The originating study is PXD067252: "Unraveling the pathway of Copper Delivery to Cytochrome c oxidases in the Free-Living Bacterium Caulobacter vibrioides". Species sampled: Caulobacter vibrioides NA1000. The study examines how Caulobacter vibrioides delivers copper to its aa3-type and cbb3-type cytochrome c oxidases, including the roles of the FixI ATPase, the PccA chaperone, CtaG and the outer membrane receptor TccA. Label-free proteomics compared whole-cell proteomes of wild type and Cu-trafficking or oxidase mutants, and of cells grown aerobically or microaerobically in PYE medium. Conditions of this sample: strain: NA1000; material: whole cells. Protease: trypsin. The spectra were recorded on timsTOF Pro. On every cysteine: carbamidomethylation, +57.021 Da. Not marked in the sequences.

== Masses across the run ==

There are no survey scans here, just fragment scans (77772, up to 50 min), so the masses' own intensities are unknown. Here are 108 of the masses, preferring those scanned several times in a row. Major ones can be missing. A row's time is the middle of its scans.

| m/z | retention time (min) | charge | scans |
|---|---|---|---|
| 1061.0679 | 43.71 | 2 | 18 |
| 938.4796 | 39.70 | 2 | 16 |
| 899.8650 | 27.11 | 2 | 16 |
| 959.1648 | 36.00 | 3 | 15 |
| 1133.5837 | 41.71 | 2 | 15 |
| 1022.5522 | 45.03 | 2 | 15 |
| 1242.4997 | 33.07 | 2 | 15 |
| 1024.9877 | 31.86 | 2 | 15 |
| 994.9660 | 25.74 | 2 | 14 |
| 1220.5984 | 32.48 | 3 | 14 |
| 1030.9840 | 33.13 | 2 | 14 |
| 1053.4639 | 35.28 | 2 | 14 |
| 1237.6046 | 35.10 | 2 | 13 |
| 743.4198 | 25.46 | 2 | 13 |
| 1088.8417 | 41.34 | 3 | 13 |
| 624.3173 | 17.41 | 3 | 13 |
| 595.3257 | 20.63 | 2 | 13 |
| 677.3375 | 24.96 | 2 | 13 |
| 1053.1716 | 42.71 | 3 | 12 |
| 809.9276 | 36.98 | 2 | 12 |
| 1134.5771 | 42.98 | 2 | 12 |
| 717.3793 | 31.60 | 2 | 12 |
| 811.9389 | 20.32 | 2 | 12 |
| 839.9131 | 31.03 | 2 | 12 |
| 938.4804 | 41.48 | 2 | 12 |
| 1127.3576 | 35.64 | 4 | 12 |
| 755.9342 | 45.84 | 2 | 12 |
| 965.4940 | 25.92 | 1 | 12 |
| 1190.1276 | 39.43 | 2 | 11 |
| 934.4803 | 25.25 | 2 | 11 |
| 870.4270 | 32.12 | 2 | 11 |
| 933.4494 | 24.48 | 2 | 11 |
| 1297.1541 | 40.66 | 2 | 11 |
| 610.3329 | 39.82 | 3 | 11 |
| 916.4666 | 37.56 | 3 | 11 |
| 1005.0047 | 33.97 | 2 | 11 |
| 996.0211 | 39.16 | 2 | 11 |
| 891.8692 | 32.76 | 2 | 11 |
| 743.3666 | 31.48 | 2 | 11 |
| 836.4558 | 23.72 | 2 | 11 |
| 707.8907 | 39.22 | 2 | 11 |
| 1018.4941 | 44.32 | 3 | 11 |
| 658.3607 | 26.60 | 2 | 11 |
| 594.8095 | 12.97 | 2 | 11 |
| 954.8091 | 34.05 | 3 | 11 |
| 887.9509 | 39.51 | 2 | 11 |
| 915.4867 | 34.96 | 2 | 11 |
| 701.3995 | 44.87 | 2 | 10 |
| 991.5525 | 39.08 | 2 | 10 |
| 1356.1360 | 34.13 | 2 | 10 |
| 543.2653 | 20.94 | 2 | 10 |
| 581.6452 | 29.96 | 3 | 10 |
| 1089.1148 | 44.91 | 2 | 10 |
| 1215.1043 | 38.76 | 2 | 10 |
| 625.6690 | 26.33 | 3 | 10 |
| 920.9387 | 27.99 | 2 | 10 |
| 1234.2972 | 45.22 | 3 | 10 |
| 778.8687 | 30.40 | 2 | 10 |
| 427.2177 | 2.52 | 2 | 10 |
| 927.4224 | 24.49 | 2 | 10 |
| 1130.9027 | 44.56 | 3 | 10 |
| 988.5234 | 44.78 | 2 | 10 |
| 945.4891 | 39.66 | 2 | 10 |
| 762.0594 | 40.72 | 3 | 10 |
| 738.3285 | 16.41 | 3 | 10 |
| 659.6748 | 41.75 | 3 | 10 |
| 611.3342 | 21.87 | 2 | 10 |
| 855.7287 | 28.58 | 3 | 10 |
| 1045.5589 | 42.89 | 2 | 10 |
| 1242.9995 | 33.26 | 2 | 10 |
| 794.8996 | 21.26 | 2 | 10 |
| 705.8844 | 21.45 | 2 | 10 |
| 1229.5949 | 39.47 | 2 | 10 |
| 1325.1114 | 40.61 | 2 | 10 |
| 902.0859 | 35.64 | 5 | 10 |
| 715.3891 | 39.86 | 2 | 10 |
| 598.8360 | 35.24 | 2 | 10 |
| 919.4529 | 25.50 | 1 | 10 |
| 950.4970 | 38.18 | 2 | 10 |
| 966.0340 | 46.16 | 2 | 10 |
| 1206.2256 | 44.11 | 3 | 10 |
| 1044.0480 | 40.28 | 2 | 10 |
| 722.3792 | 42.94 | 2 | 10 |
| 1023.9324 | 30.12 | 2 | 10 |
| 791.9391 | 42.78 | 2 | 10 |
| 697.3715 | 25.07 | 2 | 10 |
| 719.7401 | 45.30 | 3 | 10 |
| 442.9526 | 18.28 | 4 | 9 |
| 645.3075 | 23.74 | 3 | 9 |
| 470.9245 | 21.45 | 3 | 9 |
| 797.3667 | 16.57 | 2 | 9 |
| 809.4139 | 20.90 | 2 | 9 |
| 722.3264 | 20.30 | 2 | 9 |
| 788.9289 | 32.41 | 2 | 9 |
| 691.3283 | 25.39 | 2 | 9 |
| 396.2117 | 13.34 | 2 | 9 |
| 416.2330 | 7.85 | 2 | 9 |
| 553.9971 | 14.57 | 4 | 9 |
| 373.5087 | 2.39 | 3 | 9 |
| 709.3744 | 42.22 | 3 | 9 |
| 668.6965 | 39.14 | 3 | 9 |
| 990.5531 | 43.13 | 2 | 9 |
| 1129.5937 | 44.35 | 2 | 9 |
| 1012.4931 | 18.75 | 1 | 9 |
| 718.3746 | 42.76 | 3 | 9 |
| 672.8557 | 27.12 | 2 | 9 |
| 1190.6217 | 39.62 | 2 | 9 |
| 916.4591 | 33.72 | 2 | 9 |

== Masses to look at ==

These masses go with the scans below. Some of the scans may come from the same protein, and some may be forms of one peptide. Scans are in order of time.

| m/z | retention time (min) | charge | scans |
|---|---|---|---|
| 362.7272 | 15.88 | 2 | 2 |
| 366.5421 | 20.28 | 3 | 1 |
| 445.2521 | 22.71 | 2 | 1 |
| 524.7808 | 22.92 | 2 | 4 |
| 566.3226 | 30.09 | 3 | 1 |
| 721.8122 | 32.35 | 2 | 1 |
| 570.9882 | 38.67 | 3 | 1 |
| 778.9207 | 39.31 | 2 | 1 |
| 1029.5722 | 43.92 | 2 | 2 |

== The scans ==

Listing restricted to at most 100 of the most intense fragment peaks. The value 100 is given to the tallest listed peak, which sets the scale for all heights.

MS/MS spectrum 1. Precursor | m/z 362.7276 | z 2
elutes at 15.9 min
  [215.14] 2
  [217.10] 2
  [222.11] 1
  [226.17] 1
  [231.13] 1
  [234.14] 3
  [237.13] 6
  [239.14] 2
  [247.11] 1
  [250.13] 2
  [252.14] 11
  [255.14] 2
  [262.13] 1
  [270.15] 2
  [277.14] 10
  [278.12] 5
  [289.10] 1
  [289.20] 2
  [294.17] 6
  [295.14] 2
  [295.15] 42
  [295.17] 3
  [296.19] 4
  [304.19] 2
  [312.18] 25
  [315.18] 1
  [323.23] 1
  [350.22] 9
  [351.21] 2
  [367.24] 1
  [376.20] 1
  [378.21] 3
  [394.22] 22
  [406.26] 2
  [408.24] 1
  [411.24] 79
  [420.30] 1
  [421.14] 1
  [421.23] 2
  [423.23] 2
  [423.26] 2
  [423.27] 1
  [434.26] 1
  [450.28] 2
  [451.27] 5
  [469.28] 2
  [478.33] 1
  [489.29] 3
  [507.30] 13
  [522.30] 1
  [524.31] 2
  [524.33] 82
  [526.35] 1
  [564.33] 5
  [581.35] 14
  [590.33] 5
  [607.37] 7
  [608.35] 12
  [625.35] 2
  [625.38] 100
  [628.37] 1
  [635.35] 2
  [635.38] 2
Fragment assignments: no ion series assigned
Candidate sequences: unknown

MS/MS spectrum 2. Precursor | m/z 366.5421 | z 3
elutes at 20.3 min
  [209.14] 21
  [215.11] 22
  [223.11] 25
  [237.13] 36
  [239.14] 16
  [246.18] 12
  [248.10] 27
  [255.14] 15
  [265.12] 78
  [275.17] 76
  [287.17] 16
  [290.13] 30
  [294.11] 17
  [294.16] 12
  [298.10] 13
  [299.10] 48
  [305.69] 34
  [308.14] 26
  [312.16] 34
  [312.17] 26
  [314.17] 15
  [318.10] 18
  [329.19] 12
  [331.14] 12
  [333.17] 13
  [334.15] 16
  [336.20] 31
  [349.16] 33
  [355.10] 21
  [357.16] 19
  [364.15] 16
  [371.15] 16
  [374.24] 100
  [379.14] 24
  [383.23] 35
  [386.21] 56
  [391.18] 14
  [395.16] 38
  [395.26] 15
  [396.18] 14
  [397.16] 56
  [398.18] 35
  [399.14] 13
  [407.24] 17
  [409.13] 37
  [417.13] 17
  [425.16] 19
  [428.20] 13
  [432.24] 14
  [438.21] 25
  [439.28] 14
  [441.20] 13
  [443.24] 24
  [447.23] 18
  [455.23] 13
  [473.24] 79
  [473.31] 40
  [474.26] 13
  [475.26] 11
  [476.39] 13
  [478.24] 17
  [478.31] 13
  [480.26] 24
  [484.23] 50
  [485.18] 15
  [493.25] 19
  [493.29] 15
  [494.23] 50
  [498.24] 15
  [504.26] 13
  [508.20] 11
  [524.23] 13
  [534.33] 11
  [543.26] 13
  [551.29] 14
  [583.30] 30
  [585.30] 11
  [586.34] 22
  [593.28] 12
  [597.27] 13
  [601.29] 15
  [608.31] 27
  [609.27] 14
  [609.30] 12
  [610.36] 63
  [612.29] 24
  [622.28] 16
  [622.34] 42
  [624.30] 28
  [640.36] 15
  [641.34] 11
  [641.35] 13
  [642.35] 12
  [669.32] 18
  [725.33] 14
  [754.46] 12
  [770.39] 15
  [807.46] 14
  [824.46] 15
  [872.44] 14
Fragment assignments: y3 275.17, y4 374.24, y5 473.31, y6 610.36, y6++ 305.69, y7 770.39
Candidate sequences:
#1 ILTCHVVAGK [very likely, 90%]

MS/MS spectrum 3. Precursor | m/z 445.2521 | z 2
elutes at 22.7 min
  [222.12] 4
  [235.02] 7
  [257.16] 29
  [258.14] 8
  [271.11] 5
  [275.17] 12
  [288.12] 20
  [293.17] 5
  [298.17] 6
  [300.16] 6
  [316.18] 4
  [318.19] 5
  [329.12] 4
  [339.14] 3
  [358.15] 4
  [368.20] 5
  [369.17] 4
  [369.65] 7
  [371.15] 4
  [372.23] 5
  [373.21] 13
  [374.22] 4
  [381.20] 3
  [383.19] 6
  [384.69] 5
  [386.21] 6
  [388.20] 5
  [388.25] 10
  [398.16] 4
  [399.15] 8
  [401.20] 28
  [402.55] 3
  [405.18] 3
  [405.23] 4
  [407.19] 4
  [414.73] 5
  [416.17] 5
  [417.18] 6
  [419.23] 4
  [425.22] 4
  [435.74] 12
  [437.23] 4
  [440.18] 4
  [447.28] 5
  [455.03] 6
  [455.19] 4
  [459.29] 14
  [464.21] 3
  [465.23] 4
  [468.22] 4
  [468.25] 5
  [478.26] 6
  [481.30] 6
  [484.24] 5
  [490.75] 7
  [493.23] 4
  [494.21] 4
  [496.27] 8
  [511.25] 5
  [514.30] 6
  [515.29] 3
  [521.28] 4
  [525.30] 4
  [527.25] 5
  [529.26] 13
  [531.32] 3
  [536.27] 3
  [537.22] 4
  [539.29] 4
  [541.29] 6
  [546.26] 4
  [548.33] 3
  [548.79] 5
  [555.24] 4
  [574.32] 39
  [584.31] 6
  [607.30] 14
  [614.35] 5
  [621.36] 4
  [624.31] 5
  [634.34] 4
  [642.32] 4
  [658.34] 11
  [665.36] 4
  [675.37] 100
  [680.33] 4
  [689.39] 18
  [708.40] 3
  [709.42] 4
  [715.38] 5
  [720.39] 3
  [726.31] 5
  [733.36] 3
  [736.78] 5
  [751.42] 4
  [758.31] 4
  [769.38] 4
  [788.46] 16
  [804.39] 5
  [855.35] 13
Fragment assignments: y2 275.17, y3 388.25, y4 459.29, y5 574.32, y6 675.37, y7 788.46, b3 316.18, y2-NH3 258.14, y6-NH3 658.34, y7-NH3++ 386.21, b3-H2O 298.17, b5-H2O 484.24, internal-TDA 288.12, internal-DAI 300.16, internal-LTDA 401.20
Candidate sequences:
#1 TLTDAIQK [near certain, 99%]

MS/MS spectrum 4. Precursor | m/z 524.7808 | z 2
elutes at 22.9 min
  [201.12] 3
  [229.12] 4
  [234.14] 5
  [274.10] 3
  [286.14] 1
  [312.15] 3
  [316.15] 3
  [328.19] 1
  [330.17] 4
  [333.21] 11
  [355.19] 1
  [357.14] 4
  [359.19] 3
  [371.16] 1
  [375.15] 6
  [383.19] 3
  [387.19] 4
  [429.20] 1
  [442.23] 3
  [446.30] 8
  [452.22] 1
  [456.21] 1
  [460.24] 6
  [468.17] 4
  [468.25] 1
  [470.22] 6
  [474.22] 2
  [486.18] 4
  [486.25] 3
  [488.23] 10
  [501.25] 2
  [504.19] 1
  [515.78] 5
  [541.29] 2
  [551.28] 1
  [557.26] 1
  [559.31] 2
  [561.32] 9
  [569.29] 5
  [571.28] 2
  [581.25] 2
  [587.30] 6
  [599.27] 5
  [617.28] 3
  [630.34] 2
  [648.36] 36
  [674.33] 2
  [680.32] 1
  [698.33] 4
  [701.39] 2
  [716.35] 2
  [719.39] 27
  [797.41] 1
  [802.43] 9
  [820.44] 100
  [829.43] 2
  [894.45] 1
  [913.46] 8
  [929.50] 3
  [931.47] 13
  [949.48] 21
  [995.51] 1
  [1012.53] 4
Fragment assignments: y2 234.14, y3 333.21, y4 446.30, y5 561.32, y6 648.36, y7 719.39, y8 820.44, y9 949.48, b2 229.12, b3 330.17, b5 488.23, b7 716.35, y6-H2O 630.34, y7-H2O 701.39, y8-H2O 802.43, y9-H2O 931.47, b3-H2O 312.15, b4-H2O 383.19, b5-H2O 470.22, b7-H2O 698.33, b8-H2O 797.41, a2 201.12, a5 460.24, precursor-H2O++ 515.78, internal-ASD 274.10, internal-SDL 316.15, internal-DLV 328.19, internal-TASD 375.15, internal-ASDL 387.19
Candidate sequences:
#1 VETASDLVSK [near certain, 99%]

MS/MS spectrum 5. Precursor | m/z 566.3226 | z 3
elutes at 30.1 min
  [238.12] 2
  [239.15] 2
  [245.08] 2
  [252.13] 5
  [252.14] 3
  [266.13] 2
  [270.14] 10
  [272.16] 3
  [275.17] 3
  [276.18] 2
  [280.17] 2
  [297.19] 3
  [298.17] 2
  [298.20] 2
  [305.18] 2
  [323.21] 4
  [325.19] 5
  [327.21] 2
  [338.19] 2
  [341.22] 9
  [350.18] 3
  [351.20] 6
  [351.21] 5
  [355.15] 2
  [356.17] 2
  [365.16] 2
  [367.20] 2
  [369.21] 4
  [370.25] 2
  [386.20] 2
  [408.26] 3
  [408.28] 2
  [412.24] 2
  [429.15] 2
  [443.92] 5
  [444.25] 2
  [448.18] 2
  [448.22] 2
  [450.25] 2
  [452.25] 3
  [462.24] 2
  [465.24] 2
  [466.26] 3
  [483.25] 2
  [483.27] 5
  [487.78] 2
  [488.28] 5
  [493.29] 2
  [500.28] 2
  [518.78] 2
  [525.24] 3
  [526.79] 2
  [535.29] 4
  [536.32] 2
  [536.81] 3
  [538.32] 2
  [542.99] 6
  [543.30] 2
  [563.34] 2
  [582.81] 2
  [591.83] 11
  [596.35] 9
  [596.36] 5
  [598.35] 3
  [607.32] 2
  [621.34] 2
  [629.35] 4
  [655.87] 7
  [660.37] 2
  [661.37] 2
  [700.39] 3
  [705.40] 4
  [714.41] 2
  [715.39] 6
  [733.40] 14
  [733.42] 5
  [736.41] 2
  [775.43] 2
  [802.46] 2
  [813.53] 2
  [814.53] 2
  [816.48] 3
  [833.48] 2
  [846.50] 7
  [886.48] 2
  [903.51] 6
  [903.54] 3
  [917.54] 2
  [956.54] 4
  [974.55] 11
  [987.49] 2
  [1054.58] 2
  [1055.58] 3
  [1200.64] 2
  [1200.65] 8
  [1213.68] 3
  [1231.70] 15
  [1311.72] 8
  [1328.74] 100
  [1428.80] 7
Fragment assignments: y2 275.17, y3 412.24, y4 483.27, y5 596.35, y6 733.42, y6++ 367.20, y7 846.50, y8 903.51, y9 974.55, y9++ 487.78, y12 1231.70, y13 1328.74, y14++ 714.41, b3 270.14, b4 369.21, b5 466.26, y8-NH3 886.48, y12-H2O 1213.68, y13-NH3 1311.72, y13-H2O++ 655.87, b3-H2O 252.14, b4-H2O 351.21, b8-H2O 705.40, a4 341.22, internal-HQ 266.13, internal-TVA 272.16, internal-PTV 298.17, internal-PTVPG 452.25
Candidate sequences:
#1 APTVPGTVAGLHLAHQK [near certain, 99%]

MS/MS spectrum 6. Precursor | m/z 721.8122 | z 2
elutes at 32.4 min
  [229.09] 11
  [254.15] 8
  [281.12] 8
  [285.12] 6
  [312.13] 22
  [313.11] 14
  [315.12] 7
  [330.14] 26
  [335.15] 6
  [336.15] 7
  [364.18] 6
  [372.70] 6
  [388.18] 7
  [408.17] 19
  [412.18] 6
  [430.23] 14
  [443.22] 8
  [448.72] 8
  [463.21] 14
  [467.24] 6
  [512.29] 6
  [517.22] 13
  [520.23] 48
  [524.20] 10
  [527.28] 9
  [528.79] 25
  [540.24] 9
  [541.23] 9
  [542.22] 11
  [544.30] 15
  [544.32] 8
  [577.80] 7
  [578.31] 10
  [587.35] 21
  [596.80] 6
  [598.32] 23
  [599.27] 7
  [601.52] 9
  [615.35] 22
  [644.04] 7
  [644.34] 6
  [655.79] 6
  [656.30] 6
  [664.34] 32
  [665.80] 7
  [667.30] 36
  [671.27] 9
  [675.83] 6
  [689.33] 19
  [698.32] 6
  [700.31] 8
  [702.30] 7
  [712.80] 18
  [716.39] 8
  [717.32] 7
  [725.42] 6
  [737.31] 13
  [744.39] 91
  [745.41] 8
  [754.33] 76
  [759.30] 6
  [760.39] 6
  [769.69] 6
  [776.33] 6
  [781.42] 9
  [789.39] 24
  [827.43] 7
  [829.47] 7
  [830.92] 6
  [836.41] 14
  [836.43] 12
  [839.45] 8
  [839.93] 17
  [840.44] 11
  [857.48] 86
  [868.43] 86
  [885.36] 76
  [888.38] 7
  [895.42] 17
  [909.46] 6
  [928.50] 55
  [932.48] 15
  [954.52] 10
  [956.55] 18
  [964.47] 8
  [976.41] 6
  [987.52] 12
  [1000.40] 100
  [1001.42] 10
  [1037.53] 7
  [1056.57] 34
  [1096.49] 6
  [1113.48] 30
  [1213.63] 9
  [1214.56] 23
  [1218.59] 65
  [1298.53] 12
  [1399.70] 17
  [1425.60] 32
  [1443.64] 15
Fragment assignments: y2 335.15, y3 463.21, y4 520.23, y5 667.30, y6 754.33, y7 885.36, y8 1000.40, y9 1113.48, b2 229.09, b3 330.14, b4 443.22, b7 776.33, y6-NH3 737.31, y10-NH3++ 599.27, y11-H2O++ 655.79, b3-H2O 312.13, b3-NH3 313.11, b5-H2O 540.24, b5-NH3 541.23, b6-H2O 671.27, b7-NH3 759.30, precursor-H2O++ 712.80, y11-H2O++ 13C 656.30
Candidate sequences:
#1 NNTLDMSFGQCR [near certain, 99%]

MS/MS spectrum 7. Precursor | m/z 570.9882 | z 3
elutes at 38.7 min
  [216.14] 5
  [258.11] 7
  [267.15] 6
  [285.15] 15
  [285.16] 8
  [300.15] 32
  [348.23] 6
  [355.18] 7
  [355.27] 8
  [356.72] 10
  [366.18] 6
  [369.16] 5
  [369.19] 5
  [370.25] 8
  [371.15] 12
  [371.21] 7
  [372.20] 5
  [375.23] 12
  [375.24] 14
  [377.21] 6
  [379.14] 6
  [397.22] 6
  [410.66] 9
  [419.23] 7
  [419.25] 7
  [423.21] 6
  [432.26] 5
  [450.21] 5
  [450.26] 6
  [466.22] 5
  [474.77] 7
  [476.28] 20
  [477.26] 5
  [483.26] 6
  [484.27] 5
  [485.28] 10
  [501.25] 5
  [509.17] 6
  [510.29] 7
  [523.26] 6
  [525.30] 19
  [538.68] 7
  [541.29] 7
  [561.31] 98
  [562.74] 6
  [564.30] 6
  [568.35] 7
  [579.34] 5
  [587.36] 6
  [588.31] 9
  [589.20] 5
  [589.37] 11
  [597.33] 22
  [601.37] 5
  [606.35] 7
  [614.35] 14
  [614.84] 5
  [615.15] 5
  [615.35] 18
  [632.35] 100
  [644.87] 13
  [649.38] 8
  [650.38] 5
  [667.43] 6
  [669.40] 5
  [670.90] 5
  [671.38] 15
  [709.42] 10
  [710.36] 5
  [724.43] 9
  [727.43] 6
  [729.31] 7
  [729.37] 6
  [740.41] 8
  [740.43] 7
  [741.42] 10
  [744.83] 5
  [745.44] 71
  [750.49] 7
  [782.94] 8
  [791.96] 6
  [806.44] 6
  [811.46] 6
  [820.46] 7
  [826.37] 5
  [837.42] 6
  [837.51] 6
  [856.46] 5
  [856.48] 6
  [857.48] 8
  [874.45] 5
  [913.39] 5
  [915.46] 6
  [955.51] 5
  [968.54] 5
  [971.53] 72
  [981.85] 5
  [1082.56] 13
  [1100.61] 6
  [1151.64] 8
Fragment assignments: y3 375.24, y4 561.31, y5 632.35, y6 745.44, y8 971.53, y10++ 614.35, y12++ 727.43, y13++ 791.96, y14++ 820.46, b3 258.11, b5 484.27, b7 740.43, b8++ 419.25, y7-H2O 856.46, y8-H2O++ 477.26, y9-NH3 1082.56, y9-H2O++ 541.29, y13-H2O++ 782.94, y14-H2O++ 811.46, b9-H2O++ 474.77, internal-GEI 300.15, internal-ILK 355.27, internal-LAW 371.21, internal-KQPE 483.26
Candidate sequences:
#1 AGEILKQPELAWSLR [near certain, 99%]

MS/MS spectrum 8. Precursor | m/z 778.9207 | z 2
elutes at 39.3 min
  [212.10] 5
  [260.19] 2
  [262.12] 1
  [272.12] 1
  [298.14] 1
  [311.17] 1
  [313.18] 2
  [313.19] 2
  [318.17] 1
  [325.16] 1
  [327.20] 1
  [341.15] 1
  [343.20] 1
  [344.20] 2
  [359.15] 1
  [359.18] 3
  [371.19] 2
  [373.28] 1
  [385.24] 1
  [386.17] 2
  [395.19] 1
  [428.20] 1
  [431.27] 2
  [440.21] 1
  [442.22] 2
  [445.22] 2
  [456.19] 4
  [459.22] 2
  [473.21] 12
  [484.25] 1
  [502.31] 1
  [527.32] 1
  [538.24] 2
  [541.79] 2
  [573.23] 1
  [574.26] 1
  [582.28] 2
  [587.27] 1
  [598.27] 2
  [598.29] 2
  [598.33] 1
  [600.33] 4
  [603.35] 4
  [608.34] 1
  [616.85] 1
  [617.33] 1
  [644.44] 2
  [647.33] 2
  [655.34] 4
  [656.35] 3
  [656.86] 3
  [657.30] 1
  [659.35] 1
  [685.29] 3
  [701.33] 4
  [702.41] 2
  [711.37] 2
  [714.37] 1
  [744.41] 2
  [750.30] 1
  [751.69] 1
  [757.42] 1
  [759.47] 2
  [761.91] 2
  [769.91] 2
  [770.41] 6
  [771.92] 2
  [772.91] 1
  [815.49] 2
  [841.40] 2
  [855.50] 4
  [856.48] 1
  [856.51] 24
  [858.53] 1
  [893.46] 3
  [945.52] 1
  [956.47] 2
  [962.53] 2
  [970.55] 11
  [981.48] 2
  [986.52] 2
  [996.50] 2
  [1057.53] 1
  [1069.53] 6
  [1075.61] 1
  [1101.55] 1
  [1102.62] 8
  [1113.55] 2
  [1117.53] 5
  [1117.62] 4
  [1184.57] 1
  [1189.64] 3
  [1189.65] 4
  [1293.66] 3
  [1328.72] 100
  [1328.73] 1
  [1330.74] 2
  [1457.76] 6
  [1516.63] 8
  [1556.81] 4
Fragment assignments: y2 260.19, y3 373.28, y6 644.44, y7 759.47, y8 856.51, y9 970.55, y10 1117.62, y12 1328.72, y13 1457.76, b4 440.21, b5 587.27, b6 701.33, b11 1184.57, y12-NH3++ 656.35, precursor-H2O++ 769.91, precursor-NH3++ 770.41, internal-NF 262.12, internal-EPN 341.15, internal-TVAI 385.24, internal-PNFN 473.21, y12-NH3++ 13C 656.86
Candidate sequences:
#1 VEPNFNPDTVAILK [near certain, 99%]

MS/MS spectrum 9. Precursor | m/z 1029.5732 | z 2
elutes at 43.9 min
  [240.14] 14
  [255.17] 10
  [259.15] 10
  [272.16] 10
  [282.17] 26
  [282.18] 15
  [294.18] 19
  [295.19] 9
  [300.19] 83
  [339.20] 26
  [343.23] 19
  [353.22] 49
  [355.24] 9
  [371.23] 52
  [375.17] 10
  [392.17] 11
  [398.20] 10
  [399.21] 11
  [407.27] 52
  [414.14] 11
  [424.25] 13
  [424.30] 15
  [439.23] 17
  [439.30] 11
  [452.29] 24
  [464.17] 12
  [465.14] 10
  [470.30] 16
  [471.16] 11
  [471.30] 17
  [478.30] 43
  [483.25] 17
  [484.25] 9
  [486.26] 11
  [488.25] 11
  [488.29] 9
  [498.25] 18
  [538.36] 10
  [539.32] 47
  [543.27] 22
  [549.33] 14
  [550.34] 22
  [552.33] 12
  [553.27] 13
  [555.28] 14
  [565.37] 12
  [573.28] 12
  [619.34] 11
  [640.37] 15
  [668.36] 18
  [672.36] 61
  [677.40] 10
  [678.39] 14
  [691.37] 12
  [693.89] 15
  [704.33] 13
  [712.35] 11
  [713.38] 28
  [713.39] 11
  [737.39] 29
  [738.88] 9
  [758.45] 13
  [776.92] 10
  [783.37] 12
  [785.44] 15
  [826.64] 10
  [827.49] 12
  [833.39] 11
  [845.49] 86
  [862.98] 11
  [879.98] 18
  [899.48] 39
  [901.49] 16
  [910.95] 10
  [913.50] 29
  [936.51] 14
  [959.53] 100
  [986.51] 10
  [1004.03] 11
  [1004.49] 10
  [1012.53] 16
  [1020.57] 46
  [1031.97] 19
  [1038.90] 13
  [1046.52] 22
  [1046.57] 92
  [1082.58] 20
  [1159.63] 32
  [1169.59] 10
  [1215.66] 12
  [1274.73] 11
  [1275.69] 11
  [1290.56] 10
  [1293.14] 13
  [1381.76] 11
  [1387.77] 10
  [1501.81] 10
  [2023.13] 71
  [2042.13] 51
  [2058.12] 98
Fragment assignments: y2 294.18, y3 407.27, y4 478.30, y5 549.33, y6 677.40, y8 845.49, y9 959.53, y10 1046.57, y11 1159.63, y13++ 693.89, y14 1501.81, y17++ 879.98, y18++ 936.51, b3 300.19, b4 371.23, b5 470.30, b7 672.36, b8 785.44, b9 899.48, b3-H2O 282.18, b4-H2O 353.22, b5-H2O 452.29, b6-H2O 539.32, b11-NH3 1082.58, precursor-H2O++ 1020.57, precursor 2058.12, internal-SIA 272.16, internal-PAQAA 439.23
Candidate sequences:
#1 VSIAVSDLNLSNPAQAALFK [very likely, 90%]

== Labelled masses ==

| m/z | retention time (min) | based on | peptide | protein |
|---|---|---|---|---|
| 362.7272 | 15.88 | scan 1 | not assigned | - |
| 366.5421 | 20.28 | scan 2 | ILTCHVVAGK | Fasciclin domain cell surface protein (A0A0H3C6U7) |
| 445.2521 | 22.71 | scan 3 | TLTDAIQK | Fasciclin domain cell surface protein (A0A0H3C6U7) |
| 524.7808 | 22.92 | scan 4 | VETASDLVSK | Electron transfer flavoprotein subunit beta (A0A0H3C4K0) |
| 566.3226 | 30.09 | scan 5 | APTVPGTVAGLHLAHQK | Glutathione hydrolase proenzyme (A0A0H3C5B7) |
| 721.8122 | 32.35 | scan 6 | NNTLDMSFGQCR | UrcA family protein (A0A0H3IFN4) |
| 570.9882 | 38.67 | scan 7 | AGEILKQPELAWSLR | Glutathione hydrolase proenzyme (A0A0H3C5B7) |
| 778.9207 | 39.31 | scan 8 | VEPNFNPDTVAILK | Glutathione hydrolase proenzyme (A0A0H3C5B7) |
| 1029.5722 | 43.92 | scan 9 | VSIAVSDLNLSNPAQAALFK | UrcA family protein (A0A0H3IFN4) |

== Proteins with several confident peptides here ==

- Scans 2 and 3: 2 peptides of Fasciclin domain cell surface protein (CCNA_00419, A0A0H3C6U7). These scans cover residues 99-108 and 113-120 of its 178 residues.
- Scans 5, 7 and 8: 3 peptides of Glutathione hydrolase proenzyme (CCNA_01035, A0A0H3C5B7). These scans cover residues 196-212, 270-284 and 576-589 of its 630 residues.
- Scans 6 and 9: 2 peptides of UrcA family protein (CCNA_03906, A0A0H3IFN4). These scans cover residues 37-56 and 73-84 of its 117 residues.